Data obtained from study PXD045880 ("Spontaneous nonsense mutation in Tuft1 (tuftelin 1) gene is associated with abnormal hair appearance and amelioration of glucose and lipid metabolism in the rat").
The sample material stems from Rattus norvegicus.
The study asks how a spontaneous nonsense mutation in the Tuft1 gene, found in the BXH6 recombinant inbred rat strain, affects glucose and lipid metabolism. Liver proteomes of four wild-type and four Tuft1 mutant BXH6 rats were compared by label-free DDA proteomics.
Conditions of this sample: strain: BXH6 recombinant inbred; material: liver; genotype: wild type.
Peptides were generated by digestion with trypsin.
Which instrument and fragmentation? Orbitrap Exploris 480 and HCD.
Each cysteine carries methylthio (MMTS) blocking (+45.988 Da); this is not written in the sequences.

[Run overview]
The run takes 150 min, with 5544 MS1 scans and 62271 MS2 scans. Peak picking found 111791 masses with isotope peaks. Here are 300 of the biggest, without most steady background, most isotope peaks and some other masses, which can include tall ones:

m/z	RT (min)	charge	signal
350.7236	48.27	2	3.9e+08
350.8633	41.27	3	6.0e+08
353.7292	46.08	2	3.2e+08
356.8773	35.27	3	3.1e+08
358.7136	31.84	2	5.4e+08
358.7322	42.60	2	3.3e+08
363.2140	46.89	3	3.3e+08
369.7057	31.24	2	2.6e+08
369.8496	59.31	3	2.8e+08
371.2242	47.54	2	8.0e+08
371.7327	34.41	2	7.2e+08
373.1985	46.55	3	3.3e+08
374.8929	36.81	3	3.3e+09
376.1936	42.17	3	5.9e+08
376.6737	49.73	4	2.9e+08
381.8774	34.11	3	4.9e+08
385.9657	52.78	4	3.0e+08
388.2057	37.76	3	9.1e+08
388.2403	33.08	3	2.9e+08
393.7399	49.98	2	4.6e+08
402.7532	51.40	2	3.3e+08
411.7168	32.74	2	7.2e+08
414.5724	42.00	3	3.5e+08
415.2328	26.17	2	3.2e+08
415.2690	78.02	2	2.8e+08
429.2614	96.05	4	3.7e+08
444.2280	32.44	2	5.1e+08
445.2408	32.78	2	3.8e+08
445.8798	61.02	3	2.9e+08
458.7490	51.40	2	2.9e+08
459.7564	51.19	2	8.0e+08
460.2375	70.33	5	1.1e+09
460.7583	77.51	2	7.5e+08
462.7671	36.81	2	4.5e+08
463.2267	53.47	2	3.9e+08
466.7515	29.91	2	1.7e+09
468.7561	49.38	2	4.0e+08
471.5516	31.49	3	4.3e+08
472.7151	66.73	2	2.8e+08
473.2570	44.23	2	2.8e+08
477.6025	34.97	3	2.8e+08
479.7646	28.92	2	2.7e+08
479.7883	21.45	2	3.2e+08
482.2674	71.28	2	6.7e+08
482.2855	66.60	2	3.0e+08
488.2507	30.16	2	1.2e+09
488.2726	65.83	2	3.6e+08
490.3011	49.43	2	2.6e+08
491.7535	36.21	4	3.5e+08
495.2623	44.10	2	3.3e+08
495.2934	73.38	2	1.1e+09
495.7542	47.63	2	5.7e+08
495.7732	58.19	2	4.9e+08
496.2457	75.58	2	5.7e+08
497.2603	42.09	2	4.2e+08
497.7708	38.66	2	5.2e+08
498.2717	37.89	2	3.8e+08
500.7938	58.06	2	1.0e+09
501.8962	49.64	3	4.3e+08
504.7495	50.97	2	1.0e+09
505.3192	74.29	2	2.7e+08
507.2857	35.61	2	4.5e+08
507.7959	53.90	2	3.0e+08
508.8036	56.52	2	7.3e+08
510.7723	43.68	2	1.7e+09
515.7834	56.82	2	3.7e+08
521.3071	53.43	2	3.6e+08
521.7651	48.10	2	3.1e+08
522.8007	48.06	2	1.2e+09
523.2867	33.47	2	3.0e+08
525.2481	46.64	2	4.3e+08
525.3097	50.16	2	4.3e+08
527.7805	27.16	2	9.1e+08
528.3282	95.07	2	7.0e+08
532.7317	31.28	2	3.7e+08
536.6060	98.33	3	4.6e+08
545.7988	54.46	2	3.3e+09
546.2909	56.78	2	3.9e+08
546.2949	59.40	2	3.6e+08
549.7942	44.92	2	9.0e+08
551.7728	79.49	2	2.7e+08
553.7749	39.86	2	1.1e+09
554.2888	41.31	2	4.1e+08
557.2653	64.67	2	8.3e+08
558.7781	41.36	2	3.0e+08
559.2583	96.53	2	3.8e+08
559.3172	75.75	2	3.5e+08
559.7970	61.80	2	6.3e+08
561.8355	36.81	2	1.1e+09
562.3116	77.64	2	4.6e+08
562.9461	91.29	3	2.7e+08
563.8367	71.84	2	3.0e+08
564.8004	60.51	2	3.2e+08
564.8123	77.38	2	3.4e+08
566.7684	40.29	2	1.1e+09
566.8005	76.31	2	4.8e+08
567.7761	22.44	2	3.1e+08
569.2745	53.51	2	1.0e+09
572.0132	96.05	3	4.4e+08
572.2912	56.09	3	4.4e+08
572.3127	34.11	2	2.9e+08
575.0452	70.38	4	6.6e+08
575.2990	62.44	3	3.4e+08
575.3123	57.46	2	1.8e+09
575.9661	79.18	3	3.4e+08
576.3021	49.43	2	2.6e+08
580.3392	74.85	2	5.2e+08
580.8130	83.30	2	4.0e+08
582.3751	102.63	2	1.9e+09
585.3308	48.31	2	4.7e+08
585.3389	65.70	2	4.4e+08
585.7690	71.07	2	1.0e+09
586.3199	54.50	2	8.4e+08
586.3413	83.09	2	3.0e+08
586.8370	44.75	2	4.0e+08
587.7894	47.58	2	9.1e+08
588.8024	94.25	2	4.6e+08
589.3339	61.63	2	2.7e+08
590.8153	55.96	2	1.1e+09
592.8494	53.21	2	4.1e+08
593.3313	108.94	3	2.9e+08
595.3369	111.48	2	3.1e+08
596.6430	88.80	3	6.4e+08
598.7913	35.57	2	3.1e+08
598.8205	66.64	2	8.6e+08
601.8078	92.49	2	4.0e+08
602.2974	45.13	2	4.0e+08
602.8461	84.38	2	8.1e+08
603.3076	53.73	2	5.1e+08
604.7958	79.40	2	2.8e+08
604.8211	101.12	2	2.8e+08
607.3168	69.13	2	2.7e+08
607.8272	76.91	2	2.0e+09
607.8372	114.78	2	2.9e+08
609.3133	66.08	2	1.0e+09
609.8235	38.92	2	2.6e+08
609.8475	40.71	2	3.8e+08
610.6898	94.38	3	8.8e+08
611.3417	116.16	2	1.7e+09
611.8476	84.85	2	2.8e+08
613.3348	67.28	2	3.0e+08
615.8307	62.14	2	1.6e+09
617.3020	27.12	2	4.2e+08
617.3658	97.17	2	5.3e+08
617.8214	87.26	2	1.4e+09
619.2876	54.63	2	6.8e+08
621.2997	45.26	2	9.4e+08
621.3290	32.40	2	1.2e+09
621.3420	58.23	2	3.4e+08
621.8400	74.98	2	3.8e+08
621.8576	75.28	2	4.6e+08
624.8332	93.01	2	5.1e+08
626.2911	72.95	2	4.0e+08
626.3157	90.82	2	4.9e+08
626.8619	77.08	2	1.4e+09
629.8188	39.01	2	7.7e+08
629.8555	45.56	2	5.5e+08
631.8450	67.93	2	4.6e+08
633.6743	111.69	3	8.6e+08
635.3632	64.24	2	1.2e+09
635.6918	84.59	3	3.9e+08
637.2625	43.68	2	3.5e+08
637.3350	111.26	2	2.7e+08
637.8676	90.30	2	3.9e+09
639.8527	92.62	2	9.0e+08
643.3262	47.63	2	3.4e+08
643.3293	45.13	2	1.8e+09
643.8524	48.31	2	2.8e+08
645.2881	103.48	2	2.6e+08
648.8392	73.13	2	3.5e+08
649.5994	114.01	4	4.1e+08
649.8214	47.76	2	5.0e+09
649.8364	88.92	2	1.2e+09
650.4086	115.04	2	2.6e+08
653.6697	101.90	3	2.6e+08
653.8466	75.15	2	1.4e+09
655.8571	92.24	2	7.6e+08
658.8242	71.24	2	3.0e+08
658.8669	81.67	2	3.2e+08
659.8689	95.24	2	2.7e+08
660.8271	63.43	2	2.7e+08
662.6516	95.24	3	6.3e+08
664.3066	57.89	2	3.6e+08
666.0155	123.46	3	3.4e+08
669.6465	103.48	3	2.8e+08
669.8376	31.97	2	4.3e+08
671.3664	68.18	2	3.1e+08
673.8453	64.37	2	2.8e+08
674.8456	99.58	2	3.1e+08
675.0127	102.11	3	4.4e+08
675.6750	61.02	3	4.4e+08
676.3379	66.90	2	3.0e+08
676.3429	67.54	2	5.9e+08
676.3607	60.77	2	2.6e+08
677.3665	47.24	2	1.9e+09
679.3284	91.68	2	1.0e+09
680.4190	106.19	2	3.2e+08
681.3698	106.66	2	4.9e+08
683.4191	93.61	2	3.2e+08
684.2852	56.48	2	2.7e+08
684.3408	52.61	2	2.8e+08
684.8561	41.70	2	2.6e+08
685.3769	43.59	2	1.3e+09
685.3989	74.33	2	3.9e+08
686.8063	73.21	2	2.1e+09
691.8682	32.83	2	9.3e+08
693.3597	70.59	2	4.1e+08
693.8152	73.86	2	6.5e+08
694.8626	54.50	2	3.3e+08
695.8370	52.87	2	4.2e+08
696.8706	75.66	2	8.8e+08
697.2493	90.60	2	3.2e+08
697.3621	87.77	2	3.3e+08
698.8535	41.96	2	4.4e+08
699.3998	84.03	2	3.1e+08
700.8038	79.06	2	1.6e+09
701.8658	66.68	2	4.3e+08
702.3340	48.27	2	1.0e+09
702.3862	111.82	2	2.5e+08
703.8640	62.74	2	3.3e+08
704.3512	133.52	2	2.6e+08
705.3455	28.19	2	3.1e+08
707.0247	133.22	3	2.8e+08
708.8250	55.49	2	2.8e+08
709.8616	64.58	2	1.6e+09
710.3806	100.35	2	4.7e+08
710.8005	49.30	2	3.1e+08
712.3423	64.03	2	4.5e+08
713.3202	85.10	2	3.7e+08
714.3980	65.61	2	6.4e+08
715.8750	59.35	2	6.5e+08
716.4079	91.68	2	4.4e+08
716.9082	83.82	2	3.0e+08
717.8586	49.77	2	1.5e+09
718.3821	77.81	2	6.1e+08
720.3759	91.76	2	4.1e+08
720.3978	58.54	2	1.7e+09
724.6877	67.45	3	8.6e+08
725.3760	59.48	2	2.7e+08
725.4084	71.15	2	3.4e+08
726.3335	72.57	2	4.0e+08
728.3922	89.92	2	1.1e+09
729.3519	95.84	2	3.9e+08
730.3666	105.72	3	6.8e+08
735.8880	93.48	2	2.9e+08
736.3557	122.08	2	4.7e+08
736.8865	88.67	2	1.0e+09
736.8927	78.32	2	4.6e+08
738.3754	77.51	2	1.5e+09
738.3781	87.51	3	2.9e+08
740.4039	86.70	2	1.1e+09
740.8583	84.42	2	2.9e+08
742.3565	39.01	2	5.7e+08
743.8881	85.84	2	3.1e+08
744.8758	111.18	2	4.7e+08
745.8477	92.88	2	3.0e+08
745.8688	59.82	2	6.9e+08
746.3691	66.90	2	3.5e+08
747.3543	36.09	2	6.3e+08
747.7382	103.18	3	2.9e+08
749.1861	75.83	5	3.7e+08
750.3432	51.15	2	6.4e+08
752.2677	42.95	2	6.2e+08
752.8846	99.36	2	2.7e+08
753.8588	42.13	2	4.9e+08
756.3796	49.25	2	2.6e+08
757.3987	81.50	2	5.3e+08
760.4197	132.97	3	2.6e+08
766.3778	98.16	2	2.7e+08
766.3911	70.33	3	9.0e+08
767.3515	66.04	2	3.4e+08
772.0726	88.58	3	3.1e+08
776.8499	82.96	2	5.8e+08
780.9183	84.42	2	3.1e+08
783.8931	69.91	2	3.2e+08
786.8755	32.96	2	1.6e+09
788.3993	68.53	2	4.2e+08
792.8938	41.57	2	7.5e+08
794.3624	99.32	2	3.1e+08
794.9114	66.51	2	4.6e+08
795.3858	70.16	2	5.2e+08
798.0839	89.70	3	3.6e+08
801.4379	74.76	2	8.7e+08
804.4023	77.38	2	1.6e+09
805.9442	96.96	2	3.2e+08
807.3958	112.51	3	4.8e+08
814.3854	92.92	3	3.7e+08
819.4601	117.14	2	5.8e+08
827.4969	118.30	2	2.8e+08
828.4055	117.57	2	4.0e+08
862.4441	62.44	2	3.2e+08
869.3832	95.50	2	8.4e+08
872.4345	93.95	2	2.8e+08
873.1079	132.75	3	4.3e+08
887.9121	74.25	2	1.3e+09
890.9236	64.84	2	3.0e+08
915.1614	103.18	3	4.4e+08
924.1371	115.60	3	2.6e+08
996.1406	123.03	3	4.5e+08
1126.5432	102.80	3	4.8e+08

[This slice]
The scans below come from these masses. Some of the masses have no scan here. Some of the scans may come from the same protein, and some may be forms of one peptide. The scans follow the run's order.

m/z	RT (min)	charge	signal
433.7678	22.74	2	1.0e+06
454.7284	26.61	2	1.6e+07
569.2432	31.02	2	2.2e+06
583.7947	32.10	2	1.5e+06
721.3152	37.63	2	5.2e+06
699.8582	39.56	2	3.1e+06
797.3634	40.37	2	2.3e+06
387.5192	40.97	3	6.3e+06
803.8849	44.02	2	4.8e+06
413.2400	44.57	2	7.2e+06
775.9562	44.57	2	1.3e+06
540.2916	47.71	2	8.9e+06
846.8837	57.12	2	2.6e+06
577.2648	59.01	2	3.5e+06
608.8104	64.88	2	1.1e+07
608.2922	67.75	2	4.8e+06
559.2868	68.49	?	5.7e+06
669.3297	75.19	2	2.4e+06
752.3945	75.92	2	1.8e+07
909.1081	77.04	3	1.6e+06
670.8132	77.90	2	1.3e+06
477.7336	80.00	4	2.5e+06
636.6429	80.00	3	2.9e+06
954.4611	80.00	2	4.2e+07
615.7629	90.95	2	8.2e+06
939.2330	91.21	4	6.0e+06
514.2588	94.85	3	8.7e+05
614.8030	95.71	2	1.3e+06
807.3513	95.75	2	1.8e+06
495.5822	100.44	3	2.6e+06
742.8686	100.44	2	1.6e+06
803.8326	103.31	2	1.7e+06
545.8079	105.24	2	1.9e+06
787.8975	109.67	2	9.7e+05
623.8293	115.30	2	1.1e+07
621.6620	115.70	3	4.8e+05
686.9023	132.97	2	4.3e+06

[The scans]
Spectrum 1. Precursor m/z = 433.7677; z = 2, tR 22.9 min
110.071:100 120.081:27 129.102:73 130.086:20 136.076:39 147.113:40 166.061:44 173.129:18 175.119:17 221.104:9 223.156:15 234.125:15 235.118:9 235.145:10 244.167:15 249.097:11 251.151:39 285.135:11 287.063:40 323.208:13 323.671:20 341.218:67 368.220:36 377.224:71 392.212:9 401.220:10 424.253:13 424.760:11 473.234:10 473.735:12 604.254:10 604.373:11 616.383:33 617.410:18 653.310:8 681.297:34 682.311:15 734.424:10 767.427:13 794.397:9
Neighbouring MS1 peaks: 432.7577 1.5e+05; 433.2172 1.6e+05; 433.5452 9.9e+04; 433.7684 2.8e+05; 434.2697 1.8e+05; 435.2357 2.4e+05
Likeliest peptide: IHFKPPK (confidence 0.99)
Explained peaks:
mz,ion
147.113,y1
244.167,y2
341.218,y3
616.383,y5
377.224,y6(2+)
251.151,b2
129.102,y1-H2O
130.086,y1-NH3
323.208,y3-H2O
223.156,a2
424.760,precursor-H2O(2+)
285.135,int(HF)
110.071,immonium H
120.081,immonium F

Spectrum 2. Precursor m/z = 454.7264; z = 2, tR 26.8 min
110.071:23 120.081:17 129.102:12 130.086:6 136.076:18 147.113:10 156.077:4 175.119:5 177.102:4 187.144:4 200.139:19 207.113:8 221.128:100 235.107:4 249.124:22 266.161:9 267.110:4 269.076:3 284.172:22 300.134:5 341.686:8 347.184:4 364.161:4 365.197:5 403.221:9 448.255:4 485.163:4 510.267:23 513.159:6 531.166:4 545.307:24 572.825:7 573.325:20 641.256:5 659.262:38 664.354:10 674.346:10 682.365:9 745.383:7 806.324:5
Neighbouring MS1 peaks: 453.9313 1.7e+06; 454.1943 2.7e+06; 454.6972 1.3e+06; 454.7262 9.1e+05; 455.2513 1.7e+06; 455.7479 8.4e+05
Likeliest peptide: YAELEQR (confidence 0.90)
Explained peaks:
mz,ion
175.119,y1
545.307,y4
674.346,y5
745.383,y6
235.107,b2
207.113,a2
136.076,immonium Y

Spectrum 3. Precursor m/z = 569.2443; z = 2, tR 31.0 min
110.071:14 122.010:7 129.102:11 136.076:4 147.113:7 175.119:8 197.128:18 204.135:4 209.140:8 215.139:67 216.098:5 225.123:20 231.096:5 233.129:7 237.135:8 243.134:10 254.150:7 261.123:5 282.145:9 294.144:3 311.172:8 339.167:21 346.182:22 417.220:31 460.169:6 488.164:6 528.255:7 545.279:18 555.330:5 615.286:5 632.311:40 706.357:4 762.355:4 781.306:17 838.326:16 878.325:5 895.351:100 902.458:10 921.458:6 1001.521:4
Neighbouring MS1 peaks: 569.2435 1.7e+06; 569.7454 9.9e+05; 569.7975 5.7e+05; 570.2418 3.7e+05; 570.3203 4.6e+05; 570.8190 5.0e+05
Likeliest peptide: ELGGCSQAGNR (confidence 0.99)
Explained peaks:
mz,ion
175.119,y1
346.182,y3
417.220,y4
545.279,y5
632.311,y6
781.306,y7
838.326,y8
895.351,y9
243.134,b2
528.255,y5-NH3
615.286,y6-NH3
878.325,y9-NH3
225.123,b2-H2O
282.145,b3-H2O
339.167,b4-H2O
488.164,b5-H2O
215.139,a2
216.098,int(SQ)

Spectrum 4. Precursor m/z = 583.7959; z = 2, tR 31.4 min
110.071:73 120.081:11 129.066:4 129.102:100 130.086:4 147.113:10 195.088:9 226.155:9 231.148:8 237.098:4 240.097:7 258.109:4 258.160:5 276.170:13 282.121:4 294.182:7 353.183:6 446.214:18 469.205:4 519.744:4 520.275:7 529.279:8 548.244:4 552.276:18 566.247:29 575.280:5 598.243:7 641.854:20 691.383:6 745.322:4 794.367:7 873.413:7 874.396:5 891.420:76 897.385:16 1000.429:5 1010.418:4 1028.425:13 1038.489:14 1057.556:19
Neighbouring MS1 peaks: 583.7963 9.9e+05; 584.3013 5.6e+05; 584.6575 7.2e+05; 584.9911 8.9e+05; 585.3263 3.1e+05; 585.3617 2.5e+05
Likeliest peptide: KFPNQEEFK (confidence 0.99)
Explained peaks:
mz,ion
147.113,y1
294.182,y2
794.367,y6
891.420,y7
446.214,y7(2+)
1038.489,y8
519.744,y8(2+)
276.170,b2
873.413,b7
129.102,y1-H2O
130.086,y1-NH3
874.396,y7-NH3
258.160,b2-H2O
575.280,precursor-NH3(2+)
469.205,int(PNQE)
598.243,int(PNQEE)
120.081,immonium F

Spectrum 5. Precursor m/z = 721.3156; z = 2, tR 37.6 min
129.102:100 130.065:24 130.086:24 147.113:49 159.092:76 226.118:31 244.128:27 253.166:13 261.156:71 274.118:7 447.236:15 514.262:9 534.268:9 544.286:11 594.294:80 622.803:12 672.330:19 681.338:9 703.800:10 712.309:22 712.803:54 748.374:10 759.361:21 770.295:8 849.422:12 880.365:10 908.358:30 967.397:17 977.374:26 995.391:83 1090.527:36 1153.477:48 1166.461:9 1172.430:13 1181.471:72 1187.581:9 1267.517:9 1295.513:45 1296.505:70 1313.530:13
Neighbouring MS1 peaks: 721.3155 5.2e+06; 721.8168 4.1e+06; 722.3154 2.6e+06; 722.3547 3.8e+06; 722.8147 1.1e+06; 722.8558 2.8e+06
Likeliest peptide: IRDESASCSWNK (confidence 0.99)
Explained peaks:
mz,ion
147.113,y1
261.156,y2
447.236,y3
534.268,y4
770.295,y6
1172.430,y10
514.262,b4
672.330,b6
759.361,b7
908.358,b8
995.391,b9
1181.471,b10
1295.513,b11
129.102,y1-H2O
130.086,y1-NH3
244.128,y2-NH3
253.166,b2-NH3
977.374,b9-H2O
880.365,a8
967.397,a9
1153.477,a10
1267.517,a11
712.309,precursor-H2O(2+)
712.803,precursor-NH3(2+)
274.118,int(SW)
159.092,immonium W

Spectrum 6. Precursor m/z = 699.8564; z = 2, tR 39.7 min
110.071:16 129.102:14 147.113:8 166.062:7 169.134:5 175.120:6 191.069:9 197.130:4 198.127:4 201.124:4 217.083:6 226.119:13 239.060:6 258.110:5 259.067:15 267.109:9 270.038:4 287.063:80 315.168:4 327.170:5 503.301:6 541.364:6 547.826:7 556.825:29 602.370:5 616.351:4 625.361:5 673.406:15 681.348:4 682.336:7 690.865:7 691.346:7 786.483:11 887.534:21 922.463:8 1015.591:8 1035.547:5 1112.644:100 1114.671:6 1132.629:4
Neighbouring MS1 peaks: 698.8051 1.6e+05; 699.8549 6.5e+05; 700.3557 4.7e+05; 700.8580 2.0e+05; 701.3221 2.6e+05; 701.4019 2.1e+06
Likeliest peptide: CHPQTIAVVQTR (confidence 0.99)
Explained peaks:
mz,ion
175.120,y1
503.301,y4
602.370,y5
673.406,y6
786.483,y7
887.534,y8
1015.591,y9
1112.644,y10
556.825,y10(2+)
625.361,y11(2+)
287.063,b2
547.826,y10-H2O(2+)
616.351,y11-H2O(2+)
259.067,a2
691.346,precursor-NH3(2+)
226.119,int(PQ)
327.170,int(PQT)
110.071,immonium H

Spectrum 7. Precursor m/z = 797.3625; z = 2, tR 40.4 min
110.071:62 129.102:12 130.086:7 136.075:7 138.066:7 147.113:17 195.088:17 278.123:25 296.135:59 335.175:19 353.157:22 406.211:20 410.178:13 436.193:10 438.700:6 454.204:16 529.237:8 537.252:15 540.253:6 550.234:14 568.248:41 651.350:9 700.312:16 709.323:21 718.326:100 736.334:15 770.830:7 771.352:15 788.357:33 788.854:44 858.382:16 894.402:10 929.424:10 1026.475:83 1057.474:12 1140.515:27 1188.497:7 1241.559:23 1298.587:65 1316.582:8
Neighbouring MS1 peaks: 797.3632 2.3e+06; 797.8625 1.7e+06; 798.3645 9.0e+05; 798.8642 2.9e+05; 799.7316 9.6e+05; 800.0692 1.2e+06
Likeliest peptide: SAHGTNPASAYMAGMK (confidence 0.99)
Explained peaks:
mz,ion
147.113,y1
335.175,y3
406.211,y4
537.252,y5
700.312,y6
771.352,y7
858.382,y8
929.424,y9
1026.475,y10
1140.515,y11
1241.559,y12
1298.587,y13
718.326,y14(2+)
296.135,b3
353.157,b4
454.204,b5
568.248,b6
736.334,b8
894.402,b10
1057.474,b11
529.237,b11(2+)
1188.497,b12
1316.582,b14
129.102,y1-H2O
130.086,y1-NH3
709.323,y14-H2O(2+)
278.123,b3-H2O
436.193,b5-H2O
550.234,b6-H2O
438.700,b10-H2O(2+)
540.253,a6
788.357,precursor-H2O(2+)
788.854,precursor-NH3(2+)
195.088,int(HG)
410.178,int(HGTN)
110.071,immonium H
136.075,immonium Y

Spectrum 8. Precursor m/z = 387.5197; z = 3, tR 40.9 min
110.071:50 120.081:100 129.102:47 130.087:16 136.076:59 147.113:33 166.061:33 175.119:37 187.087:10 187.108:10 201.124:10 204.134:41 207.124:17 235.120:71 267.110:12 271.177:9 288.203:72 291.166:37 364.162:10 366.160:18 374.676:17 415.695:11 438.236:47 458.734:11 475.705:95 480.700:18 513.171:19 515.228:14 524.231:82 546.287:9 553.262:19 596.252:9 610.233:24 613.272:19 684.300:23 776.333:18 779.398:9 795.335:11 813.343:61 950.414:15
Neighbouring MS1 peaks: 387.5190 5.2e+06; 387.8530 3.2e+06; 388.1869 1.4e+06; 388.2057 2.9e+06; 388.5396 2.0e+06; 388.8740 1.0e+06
Likeliest peptide: LPHEMDFSGK (confidence 0.99)
Explained peaks:
mz,ion
147.113,y1
204.134,y2
291.166,y3
438.236,y4
553.262,y5
684.300,y6
813.343,y7
950.414,y8
475.705,y8(2+)
524.231,y9(2+)
129.102,y1-H2O
130.087,y1-NH3
187.108,y2-NH3
795.335,y7-H2O
515.228,y9-H2O(2+)
207.124,int(PH-CO)
235.120,int(PH)
267.110,int(HE)
364.162,int(PHE)
610.233,int(PHEMD)
110.071,immonium H
120.081,immonium F

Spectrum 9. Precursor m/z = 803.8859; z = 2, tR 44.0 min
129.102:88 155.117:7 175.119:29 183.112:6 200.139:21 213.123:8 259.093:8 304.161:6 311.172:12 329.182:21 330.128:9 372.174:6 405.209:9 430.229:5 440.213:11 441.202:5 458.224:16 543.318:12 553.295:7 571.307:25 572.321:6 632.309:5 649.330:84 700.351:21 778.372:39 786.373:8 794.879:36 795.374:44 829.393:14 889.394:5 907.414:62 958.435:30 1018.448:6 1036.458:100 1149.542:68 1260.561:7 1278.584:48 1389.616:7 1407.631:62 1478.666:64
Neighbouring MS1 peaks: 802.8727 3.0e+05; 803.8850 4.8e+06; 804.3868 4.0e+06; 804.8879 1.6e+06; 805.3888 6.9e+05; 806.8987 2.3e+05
Likeliest peptide: KAEELEEEPFTER (confidence 0.99)
Explained peaks:
mz,ion
175.119,y1
304.161,y2
405.209,y3
649.330,y5
778.372,y6
907.414,y7
1036.458,y8
1149.542,y9
1278.584,y10
1407.631,y11
1478.666,y12
200.139,b2
329.182,b3
458.224,b4
571.307,b5
700.351,b6
829.393,b7
958.435,b8
632.309,y5-NH3
1018.448,y8-H2O
1389.616,y11-H2O
183.112,b2-NH3
311.172,b3-H2O
440.213,b4-H2O
441.202,b4-NH3
553.295,b5-H2O
430.229,a4
794.879,precursor-H2O(2+)
795.374,precursor-NH3(2+)
259.093,int(EE)
330.128,int(AEE)
372.174,int(EEL)

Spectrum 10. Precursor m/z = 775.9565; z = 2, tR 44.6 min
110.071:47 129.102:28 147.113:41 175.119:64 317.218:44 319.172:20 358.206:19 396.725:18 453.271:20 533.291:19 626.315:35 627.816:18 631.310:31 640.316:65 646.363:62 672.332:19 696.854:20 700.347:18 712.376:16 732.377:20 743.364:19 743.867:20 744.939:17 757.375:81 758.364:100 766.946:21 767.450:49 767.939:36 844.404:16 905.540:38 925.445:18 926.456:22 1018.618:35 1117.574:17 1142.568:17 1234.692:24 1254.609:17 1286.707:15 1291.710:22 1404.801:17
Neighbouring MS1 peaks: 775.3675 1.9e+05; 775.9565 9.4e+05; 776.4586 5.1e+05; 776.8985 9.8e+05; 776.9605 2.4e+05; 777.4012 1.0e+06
Likeliest peptide: RVHNATLILSEGLK (confidence 0.90)
Explained peaks:
mz,ion
147.113,y1
317.218,y3
533.291,y5
396.725,b7(2+)
905.540,b8
453.271,b8(2+)
1018.618,b9
1234.692,b11
1291.710,b12
646.363,b12(2+)
1404.801,b13
129.102,y1-H2O
766.946,precursor-H2O(2+)
767.450,precursor-NH3(2+)
110.071,immonium H

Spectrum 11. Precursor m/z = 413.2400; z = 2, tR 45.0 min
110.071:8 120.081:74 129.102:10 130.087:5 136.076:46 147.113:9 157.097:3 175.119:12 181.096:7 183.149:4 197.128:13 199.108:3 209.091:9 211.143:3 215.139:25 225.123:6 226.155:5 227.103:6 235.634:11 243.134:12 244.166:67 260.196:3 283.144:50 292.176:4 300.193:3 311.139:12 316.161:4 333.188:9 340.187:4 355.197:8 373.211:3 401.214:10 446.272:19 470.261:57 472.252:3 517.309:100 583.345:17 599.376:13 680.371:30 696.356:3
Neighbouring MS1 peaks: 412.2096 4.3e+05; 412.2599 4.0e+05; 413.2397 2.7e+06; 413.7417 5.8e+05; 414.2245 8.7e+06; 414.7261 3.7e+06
Likeliest peptide: ELLPEPK (confidence 0.99)
Explained peaks:
mz,ion
147.113,y1
244.166,y2
373.211,y3
470.261,y4
235.634,y4(2+)
583.345,y5
292.176,y5(2+)
243.134,b2
129.102,y1-H2O
130.087,y1-NH3
226.155,y2-H2O
355.197,y3-H2O
225.123,b2-H2O
215.139,a2
340.187,int(LPE)

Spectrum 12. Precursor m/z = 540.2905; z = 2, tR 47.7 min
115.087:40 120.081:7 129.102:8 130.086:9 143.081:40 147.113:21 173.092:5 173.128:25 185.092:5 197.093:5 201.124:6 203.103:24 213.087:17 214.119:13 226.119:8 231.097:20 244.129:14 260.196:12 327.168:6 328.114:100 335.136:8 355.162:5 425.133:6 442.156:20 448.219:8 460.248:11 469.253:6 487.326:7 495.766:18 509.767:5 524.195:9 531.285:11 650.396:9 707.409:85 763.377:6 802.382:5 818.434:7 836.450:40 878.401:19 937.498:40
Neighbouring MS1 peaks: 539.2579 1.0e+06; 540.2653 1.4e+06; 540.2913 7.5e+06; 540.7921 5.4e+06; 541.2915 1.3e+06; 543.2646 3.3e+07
Likeliest peptide: AATEGYNILK (confidence 0.99)
Explained peaks:
mz,ion
147.113,y1
260.196,y2
487.326,y4
707.409,y6
836.450,y7
937.498,y8
469.253,y8(2+)
143.081,b2
244.129,b3
129.102,y1-H2O
130.086,y1-NH3
818.434,y7-H2O
460.248,y8-H2O(2+)
495.766,y9-H2O(2+)
226.119,b3-H2O
355.162,b4-H2O
115.087,a2
531.285,precursor-H2O(2+)
173.092,int(AT)
203.103,int(TE-CO)
213.087,int(TE-H2O)
231.097,int(TE)
335.136,int(GYN)
448.219,int(GYNI)

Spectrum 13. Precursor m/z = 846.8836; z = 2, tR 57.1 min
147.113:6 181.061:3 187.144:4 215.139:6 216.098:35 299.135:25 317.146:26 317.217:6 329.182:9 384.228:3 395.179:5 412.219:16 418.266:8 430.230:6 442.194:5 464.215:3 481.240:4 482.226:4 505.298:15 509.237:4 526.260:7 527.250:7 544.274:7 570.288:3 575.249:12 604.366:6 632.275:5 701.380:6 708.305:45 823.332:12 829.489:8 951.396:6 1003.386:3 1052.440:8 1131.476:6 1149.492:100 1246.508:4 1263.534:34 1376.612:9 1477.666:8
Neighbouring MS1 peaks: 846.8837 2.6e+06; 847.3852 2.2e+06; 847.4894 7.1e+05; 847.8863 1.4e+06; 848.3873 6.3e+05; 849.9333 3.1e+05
Likeliest peptide: SQTLNPTQDPSECVK (confidence 0.99)
Explained peaks:
mz,ion
147.113,y1
395.179,y3
708.305,y6
823.332,y7
951.396,y8
1052.440,y9
1149.492,y10
575.249,y10(2+)
1263.534,y11
632.275,y11(2+)
1376.612,y12
1477.666,y13
216.098,b2
317.146,b3
430.230,b4
544.274,b5
1131.476,y10-H2O
1246.508,y11-NH3
299.135,b3-H2O
412.219,b4-H2O
526.260,b5-H2O
527.250,b5-NH3
187.144,int(TL-CO)
215.139,int(TL)
329.182,int(TLN)
442.194,int(PTQD)

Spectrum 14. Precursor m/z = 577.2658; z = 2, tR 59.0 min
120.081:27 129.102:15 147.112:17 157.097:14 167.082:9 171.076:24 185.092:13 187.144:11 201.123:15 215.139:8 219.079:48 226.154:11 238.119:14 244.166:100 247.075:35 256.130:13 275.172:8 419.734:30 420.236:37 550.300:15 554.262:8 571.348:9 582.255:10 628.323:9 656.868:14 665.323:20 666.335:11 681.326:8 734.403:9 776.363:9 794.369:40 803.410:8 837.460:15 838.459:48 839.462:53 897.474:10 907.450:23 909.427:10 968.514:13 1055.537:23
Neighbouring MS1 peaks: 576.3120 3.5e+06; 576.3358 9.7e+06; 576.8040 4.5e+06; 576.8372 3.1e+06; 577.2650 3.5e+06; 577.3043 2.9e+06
Likeliest peptide: DMIEDAGFQK (confidence 0.99)
Explained peaks:
mz,ion
147.112,y1
275.172,y2
550.300,y5
665.323,y6
794.369,y7
907.450,y8
247.075,b2
129.102,y1-H2O
776.363,y7-H2O
219.079,a2
120.081,immonium F

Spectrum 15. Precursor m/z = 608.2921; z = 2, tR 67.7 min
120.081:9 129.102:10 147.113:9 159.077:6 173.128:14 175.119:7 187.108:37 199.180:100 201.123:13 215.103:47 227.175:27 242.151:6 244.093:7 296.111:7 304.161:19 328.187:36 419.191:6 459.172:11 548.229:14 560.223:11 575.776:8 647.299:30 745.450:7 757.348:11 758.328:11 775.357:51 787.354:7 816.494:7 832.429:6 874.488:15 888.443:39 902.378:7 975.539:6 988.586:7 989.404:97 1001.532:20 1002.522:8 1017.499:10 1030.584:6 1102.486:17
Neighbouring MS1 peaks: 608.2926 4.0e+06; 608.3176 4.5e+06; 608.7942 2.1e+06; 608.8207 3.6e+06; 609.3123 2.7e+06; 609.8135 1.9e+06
Likeliest peptide: IISDNLTYCK (confidence 0.99)
Explained peaks:
mz,ion
147.113,y1
296.111,y2
459.172,y3
560.223,y4
787.354,y6
902.378,y7
989.404,y8
1102.486,y9
227.175,b2
129.102,y1-H2O
199.180,a2

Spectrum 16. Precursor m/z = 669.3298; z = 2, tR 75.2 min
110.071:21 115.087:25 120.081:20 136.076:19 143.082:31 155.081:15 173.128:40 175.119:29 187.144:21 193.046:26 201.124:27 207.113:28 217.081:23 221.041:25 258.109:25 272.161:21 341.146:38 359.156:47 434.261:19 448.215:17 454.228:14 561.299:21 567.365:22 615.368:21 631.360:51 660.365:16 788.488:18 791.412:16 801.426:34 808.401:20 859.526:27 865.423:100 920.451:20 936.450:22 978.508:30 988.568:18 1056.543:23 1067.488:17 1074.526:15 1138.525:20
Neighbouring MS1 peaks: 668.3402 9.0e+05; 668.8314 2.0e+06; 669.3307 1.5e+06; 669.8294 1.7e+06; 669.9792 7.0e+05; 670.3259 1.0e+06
Likeliest peptide: CAEEAQLISSLK (confidence 0.90)
Explained peaks:
mz,ion
434.261,y4
788.488,y7
859.526,y8
988.568,y9
221.041,b2
193.046,a2

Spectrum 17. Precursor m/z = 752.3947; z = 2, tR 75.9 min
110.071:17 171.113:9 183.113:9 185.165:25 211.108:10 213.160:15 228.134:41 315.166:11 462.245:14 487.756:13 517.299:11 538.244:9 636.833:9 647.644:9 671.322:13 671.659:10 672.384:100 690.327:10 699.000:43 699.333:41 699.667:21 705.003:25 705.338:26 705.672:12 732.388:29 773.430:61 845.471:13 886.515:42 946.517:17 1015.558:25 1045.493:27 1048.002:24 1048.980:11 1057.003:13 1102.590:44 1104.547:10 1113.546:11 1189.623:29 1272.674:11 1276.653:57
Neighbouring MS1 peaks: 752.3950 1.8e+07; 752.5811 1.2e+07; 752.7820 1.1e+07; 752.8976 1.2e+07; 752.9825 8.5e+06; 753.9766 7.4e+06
Likeliest peptide: LNSSSELTPITWR (confidence 0.99)
Explained peaks:
mz,ion
462.245,y3
672.384,y5
773.430,y6
886.515,y7
1015.558,y8
1102.590,y9
1189.623,y10
1276.653,y11
228.134,b2
315.166,b3
211.108,b2-NH3

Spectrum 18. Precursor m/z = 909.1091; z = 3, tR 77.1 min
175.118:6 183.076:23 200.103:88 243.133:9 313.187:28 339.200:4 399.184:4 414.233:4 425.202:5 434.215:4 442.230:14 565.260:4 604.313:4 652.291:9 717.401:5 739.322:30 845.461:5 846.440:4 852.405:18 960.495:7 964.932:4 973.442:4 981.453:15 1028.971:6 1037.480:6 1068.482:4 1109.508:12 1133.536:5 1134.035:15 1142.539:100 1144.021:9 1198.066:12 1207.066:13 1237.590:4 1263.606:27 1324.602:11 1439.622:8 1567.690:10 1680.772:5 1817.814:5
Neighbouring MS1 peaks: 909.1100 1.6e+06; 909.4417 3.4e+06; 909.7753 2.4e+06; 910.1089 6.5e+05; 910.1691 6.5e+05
Likeliest peptide: AQLEPLQQHLQDSQQEISSMQMR (confidence 0.99)
Explained peaks:
mz,ion
175.118,y1
434.215,y3
565.260,y4
652.291,y5
739.322,y6
852.405,y7
981.453,y8
1109.508,y9
1324.602,y11
1439.622,y12
1567.690,y13
1680.772,y14
1817.814,y15
973.442,y16(2+)
1037.480,y17(2+)
1142.539,y19(2+)
1207.066,y20(2+)
1263.606,y21(2+)
200.103,b2
313.187,b3
442.230,b4
964.932,y16-NH3(2+)
1028.971,y17-NH3(2+)
1133.536,y19-H2O(2+)
1134.035,y19-NH3(2+)
1198.066,y20-H2O(2+)
183.076,b2-NH3
425.202,b4-NH3
414.233,a4
243.133,int(LE)
339.200,int(PLQ)
717.401,int(PLQQHL)

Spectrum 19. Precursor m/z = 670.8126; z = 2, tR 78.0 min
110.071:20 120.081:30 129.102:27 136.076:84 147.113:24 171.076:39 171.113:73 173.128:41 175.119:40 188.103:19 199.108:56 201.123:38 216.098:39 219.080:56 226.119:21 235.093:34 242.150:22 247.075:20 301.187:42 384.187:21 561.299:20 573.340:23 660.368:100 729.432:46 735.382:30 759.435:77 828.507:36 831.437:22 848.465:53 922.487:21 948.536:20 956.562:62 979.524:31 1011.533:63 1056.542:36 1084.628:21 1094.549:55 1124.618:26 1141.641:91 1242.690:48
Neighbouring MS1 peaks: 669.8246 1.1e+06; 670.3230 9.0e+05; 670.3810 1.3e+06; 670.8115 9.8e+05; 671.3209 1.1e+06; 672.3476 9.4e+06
Likeliest peptide: DMDGYVSGLEVR (confidence 0.99)
Explained peaks:
mz,ion
175.119,y1
573.340,y5
660.368,y6
759.435,y7
979.524,y9
1094.549,y10
247.075,b2
219.080,a2
136.076,immonium Y

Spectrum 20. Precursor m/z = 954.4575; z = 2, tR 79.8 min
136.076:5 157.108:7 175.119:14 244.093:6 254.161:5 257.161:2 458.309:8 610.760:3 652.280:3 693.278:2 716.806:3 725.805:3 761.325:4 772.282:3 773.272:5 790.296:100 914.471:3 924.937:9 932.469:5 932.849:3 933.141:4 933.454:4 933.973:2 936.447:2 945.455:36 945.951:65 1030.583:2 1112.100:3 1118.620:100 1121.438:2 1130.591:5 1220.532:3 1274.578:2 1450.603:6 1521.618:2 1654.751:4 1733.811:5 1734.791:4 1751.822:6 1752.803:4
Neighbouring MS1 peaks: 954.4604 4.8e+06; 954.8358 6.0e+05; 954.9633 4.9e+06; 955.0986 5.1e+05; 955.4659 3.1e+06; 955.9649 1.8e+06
Likeliest peptide: RPSANCDPYAVTEAIVR (confidence 0.99)
Explained peaks:
mz,ion
175.119,y1
458.309,y4
1118.620,y10
1654.751,y15
1751.822,y16
254.161,b2
790.296,b7
1121.438,b10
1220.532,b11
610.760,b11(2+)
1450.603,b13
725.805,b13(2+)
761.325,b14(2+)
1733.811,b16
157.108,y1-H2O
257.161,y2-NH3
1734.791,y16-NH3
772.282,b7-H2O
773.272,b7-NH3
652.280,b12-H2O(2+)
716.806,b13-H2O(2+)
945.455,precursor-H2O(2+)
945.951,precursor-NH3(2+)
136.076,immonium Y

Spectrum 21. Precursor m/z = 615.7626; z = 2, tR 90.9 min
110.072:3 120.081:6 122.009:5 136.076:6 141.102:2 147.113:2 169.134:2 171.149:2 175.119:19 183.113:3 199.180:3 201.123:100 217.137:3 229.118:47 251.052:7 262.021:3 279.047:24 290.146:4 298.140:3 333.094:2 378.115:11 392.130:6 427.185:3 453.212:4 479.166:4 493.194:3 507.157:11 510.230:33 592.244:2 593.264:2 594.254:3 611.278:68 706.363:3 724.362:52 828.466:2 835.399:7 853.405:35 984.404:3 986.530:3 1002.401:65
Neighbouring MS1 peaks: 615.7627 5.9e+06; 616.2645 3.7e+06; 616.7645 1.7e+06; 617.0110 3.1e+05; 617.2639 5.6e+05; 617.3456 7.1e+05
Likeliest peptide: DLCELTGYDR (confidence 0.99)
Explained peaks:
mz,ion
175.119,y1
290.146,y2
453.212,y3
510.230,y4
611.278,y5
724.362,y6
853.405,y7
1002.401,y8
229.118,b2
378.115,b3
507.157,b4
593.264,y5-H2O
594.254,y5-NH3
835.399,y7-H2O
493.194,y8-NH3(2+)
201.123,a2
479.166,a4
251.052,int(CE-CO)
279.047,int(CE)
392.130,int(LCE)
136.076,immonium Y

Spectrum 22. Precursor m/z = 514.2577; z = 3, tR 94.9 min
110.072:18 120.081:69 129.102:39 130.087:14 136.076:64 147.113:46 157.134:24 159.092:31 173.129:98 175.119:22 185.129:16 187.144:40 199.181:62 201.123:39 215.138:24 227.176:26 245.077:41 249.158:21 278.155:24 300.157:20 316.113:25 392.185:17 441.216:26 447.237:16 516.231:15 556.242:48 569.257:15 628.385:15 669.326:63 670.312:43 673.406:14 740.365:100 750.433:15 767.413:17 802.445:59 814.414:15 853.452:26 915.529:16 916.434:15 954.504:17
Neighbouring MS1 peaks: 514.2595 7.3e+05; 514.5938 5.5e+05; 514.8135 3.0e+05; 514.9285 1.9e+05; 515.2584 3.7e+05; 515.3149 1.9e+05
Likeliest peptide: TVDEAATLALDYMK (confidence 0.99)
Explained peaks:
mz,ion
147.113,y1
278.155,y2
441.216,y3
556.242,y4
669.326,y5
740.365,y6
853.452,y7
954.504,y8
201.123,b2
516.231,b5
129.102,y1-H2O
130.087,y1-NH3
569.257,b6-H2O
670.312,b7-H2O
173.129,a2
157.134,int(LA-CO)
185.129,int(LA)
187.144,int(TL-CO)
215.138,int(TL)
245.077,int(DE)
300.157,int(ALD)
316.113,int(DEA)
136.076,immonium Y

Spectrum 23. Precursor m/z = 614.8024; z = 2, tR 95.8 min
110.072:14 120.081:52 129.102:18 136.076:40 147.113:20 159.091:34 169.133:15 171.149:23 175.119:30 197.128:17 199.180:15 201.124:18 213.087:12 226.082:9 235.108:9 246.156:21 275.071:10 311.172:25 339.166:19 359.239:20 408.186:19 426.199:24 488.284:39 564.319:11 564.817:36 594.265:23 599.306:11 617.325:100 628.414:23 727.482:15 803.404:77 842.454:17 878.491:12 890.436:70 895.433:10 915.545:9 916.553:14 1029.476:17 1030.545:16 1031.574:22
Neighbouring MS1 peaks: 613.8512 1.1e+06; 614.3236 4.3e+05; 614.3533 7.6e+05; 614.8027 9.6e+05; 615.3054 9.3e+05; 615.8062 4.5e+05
Likeliest peptide: [-17.0265]-QNLSWEEIAR (confidence 0.99)
Explained peaks:
mz,ion
175.119,y1
246.156,y2
359.239,y3
488.284,y4
617.325,y5
803.404,y6
890.436,y7
226.082,b2
339.166,b3
426.199,b4
408.186,b4-H2O
594.265,b5-H2O
311.172,a3
201.124,int(LS)
159.091,immonium W

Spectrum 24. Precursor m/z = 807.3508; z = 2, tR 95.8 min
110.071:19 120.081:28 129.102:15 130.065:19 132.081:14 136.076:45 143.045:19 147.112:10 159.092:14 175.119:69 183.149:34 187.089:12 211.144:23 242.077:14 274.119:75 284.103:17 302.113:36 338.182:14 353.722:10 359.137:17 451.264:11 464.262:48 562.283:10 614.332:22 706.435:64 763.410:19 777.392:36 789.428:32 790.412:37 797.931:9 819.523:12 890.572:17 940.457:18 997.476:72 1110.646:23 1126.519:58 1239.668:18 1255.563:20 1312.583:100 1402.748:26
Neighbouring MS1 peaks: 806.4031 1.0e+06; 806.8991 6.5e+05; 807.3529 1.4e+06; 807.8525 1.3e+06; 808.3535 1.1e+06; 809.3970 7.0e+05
Likeliest peptide: DWGEEGYYYLYR (confidence 0.99)
Explained peaks:
mz,ion
175.119,y1
338.182,y2
451.264,y3
614.332,y4
777.392,y5
940.457,y6
997.476,y7
1126.519,y8
1255.563,y9
1312.583,y10
302.113,b2
359.137,b3
284.103,b2-H2O
274.119,a2
136.076,immonium Y
159.092,immonium W

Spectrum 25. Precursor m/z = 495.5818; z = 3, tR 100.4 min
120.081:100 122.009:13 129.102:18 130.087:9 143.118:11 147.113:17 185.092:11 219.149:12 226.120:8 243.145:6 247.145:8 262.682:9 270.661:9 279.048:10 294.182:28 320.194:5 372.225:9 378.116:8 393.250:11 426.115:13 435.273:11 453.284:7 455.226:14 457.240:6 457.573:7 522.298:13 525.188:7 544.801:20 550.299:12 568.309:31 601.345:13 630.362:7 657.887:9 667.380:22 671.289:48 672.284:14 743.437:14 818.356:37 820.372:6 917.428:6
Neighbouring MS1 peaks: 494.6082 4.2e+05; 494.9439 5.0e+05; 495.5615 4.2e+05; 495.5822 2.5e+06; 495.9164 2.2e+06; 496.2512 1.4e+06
Likeliest peptide: DPNKLVFCEVFK (confidence 0.99)
Explained peaks:
mz,ion
147.113,y1
294.182,y2
393.250,y3
522.298,y4
671.289,y5
818.356,y6
917.428,y7
457.240,y11(3+)
455.226,b4
568.309,b5
667.380,b6
129.102,y1-H2O
130.087,y1-NH3
550.299,b5-H2O
185.092,a2
219.149,int(VF-CO)
243.145,int(NK)
247.145,int(VF)
279.048,int(CE)
378.116,int(CEV)
426.115,int(FCE)
453.284,int(PNKL)
525.188,int(VFCE)
120.081,immonium F
457.573,y11(3+) isotope

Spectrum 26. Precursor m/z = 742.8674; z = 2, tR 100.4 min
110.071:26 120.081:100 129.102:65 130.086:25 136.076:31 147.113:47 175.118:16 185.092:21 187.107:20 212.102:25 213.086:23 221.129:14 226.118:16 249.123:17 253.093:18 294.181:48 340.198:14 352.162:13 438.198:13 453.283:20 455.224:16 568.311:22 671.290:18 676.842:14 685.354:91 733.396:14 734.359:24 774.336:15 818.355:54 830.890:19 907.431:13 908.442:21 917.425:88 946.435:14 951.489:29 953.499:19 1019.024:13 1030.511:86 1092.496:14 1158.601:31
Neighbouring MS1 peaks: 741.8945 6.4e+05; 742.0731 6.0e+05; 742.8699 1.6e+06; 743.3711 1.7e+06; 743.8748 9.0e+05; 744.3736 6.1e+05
The same neutral mass as scan 25, at another charge and at about the same time. The peaks in common include that scan's b4, b5, y1, y2, y5, y6 and y7.
Likeliest peptide: DPNKLVFCEVFK (confidence 0.99)
Explained peaks:
mz,ion
147.113,y1
294.181,y2
671.290,y5
818.355,y6
917.425,y7
1030.511,y8
1158.601,y9
685.354,y11(2+)
213.086,b2
455.224,b4
568.311,b5
1092.496,b9
129.102,y1-H2O
130.086,y1-NH3
676.842,y11-NH3(2+)
438.198,b4-NH3
185.092,a2
734.359,precursor-NH3(2+)
212.102,int(PN)
340.198,int(PNK)
453.283,int(PNKL)
120.081,immonium F

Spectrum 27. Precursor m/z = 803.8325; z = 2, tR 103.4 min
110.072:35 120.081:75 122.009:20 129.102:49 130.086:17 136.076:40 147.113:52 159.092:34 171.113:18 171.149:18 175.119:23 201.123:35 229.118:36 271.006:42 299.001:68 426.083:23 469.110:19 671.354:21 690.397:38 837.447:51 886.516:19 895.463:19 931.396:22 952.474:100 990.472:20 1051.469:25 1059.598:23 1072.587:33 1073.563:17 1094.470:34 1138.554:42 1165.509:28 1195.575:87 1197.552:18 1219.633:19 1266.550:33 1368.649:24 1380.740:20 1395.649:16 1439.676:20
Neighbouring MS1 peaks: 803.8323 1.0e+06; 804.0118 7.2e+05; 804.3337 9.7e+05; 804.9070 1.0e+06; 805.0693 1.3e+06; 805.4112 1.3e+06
Likeliest peptide: CCLGWDFSTQQVK (confidence 0.99)
Explained peaks:
mz,ion
147.113,y1
837.447,y7
952.474,y8
1138.554,y9
1195.575,y10
299.001,b2
469.110,b4
129.102,y1-H2O
130.086,y1-NH3
122.009,a1
271.006,a2
171.113,int(LG)
120.081,immonium F
159.092,immonium W

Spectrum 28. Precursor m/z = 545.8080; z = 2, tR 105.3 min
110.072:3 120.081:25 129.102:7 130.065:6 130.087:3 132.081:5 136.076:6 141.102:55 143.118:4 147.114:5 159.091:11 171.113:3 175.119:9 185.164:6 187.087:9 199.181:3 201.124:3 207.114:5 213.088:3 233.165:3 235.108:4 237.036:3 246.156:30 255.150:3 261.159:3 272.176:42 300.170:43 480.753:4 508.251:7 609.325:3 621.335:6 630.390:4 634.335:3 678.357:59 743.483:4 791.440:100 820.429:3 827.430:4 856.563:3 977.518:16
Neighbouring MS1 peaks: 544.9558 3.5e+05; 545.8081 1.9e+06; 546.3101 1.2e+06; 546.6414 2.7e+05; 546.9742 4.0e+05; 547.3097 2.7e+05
Likeliest peptide: IWLGLFDAR (confidence 0.99)
Explained peaks:
mz,ion
175.119,y1
246.156,y2
508.251,y4
621.335,y5
678.357,y6
791.440,y7
977.518,y8
300.170,b2
480.753,y8-NH3(2+)
272.176,a2
143.118,int(LG-CO)
171.113,int(LG)
233.165,int(LF-CO)
261.159,int(LF)
120.081,immonium F
159.091,immonium W

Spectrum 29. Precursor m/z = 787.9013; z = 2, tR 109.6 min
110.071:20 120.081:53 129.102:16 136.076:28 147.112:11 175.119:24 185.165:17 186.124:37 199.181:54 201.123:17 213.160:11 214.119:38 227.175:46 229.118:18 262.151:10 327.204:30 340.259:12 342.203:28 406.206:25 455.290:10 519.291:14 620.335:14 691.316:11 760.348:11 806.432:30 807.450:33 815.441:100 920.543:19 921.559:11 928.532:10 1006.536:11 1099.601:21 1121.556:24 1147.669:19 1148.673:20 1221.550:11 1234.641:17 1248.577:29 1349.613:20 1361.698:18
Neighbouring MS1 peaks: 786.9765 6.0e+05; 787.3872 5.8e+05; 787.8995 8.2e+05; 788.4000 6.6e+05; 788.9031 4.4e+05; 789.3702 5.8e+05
Likeliest peptide: NVLCGNIPPDLFAR (confidence 0.90)
Explained peaks:
mz,ion
175.119,y1
815.441,y7
928.532,y8
1099.601,y10
1248.577,y11
214.119,b2
327.204,b3
760.348,b7
186.124,a2
120.081,immonium F

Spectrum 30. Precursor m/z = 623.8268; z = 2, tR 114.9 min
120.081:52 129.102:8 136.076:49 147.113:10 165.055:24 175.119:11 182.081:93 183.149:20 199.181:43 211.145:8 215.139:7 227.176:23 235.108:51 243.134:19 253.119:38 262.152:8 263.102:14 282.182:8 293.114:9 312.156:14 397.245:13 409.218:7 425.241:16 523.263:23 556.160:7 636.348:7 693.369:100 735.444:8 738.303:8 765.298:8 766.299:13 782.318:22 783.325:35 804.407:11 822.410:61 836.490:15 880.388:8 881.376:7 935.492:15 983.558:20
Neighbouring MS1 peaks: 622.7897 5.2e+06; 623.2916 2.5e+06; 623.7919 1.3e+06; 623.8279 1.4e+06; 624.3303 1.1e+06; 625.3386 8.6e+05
Likeliest peptide: [-17.0265]-QSILEGLNFSR (confidence 0.99)
Explained peaks:
mz,ion
175.119,y1
262.152,y2
409.218,y3
523.263,y4
636.348,y5
693.369,y6
822.410,y7
935.492,y8
312.156,b3
425.241,b4
804.407,y7-H2O
397.245,a4
120.081,immonium F

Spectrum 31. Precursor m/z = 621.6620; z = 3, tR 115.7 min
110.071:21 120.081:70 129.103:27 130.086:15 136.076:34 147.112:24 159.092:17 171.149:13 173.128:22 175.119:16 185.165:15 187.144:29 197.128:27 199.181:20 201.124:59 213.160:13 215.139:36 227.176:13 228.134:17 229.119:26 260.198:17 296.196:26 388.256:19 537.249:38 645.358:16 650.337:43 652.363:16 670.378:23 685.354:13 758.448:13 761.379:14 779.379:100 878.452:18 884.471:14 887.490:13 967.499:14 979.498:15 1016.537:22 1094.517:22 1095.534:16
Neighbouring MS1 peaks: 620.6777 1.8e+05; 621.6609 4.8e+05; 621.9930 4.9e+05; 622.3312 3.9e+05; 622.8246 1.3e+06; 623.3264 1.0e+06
Likeliest peptide: ITVVQEVDTVEICGALK (confidence 0.99)
Explained peaks:
mz,ion
147.112,y1
260.198,y2
388.256,y4
537.249,y5
650.337,y6
779.379,y7
878.452,y8
979.498,y9
1094.517,y10
215.139,b2
670.378,b6
884.471,b8
129.103,y1-H2O
130.086,y1-NH3
761.379,y7-H2O
197.128,b2-H2O
296.196,b3-H2O
652.363,b6-H2O
967.499,b9-H2O
187.144,a2
173.128,int(TV-CO)
201.124,int(TV)
228.134,int(VQ)
229.119,int(EV)

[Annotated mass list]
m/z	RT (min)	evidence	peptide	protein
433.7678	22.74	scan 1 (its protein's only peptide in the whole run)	IHFKPPK	Mix23 (rests on one peptide)
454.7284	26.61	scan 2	YAELEQR	Xylb
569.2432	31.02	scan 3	ELGGCSQAGNR	Agfg2
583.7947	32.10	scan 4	KFPNQEEFK	Coq5
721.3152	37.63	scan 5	IRDESASCSWNK	Xylb
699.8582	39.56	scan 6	CHPQTIAVVQTR	Gldc
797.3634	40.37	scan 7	SAHGTNPASAYMAGMK	Gldc
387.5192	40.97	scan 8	LPHEMDFSGK	Gldc
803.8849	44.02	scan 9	KAEELEEEPFTER	Thrap3
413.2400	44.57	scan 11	ELLPEPK	Apool
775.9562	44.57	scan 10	RVHNATLILSEGLK	Gldc
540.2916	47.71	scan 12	AATEGYNILK	Asrgl1
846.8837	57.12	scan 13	SQTLNPTQDPSECVK	Slco1a4
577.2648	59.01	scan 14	DMIEDAGFQK	Coq5
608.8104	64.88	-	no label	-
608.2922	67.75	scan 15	IISDNLTYCK	Nop58
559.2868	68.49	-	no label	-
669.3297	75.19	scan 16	CAEEAQLISSLK	Eps15
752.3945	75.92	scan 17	LNSSSELTPITWR	Gldc
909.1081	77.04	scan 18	AQLEPLQQHLQDSQQEISSMQMR	Eps15
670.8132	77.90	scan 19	DMDGYVSGLEVR	Eps15
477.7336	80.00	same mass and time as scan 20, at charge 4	RPSANCDPYAVTEAIVR	Glul
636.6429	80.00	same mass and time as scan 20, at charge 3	RPSANCDPYAVTEAIVR	Glul
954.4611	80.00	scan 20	RPSANCDPYAVTEAIVR	Glul
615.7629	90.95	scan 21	DLCELTGYDR	Gldc
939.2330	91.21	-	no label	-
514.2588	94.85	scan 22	TVDEAATLALDYMK	Asrgl1
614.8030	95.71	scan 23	[-17.0265]-QNLSWEEIAR	Coq5
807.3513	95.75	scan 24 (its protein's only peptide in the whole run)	DWGEEGYYYLYR	Ctsf (rests on one peptide)
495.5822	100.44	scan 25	DPNKLVFCEVFK	Glul
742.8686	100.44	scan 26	DPNKLVFCEVFK	Glul
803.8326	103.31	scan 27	CCLGWDFSTQQVK	Xylb
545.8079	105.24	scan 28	IWLGLFDAR	Agfg2
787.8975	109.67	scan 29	NVLCGNIPPDLFAR	Tcea1
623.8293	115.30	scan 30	[-17.0265]-QSILEGLNFSR	Fam120a
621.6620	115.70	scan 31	ITVVQEVDTVEICGALK	Gpd1
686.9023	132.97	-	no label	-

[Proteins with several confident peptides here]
- Scans 2, 5 and 27: 3 peptides of Xylulose kinase (Xylb, Q3MIF4). These scans cover residues 9-21, 346-357 and 520-526 of its 536 residues.
- Scans 3 and 28: 2 peptides of ArfGAP with FG repeats 2 (Agfg2, A0A8I6GAX8). These scans cover residues 35-45 and 111-119 of its 486 residues.
- Scans 4, 14 and 23: 3 peptides of 2-methoxy-6-polyprenyl-1,4-benzoquinol methylase, mitochondrial (Coq5, Q4G064). These scans cover residues 144-153 and 290-308 of its 327 residues.
- Scans 6, 7, 8, 10, 17 and 21: 6 peptides of Glycine cleavage system P protein (Gldc, D4A5Q9). These scans cover residues 229-240, 252-261, 414-427, 566-578, 605-614 and 653-668 of its 939 residues.
- Scans 12 and 22: 2 peptides of Isoaspartyl peptidase/L-asparaginase (Asrgl1, Q8VI04). These scans cover residues 53-62 and 266-279 of its 333 residues.
- Scans 16, 18 and 19: 3 peptides of Epidermal growth factor receptor pathway substrate 15 (Eps15, A0A8I5YC99). These scans cover residues 274-285, 455-466 and 509-531 of its 933 residues.
- Scans 20, 25 and 26: 2 peptides of Glutamine synthetase (Glul, P09606). These scans cover residues 92-103 and 341-357 of its 373 residues.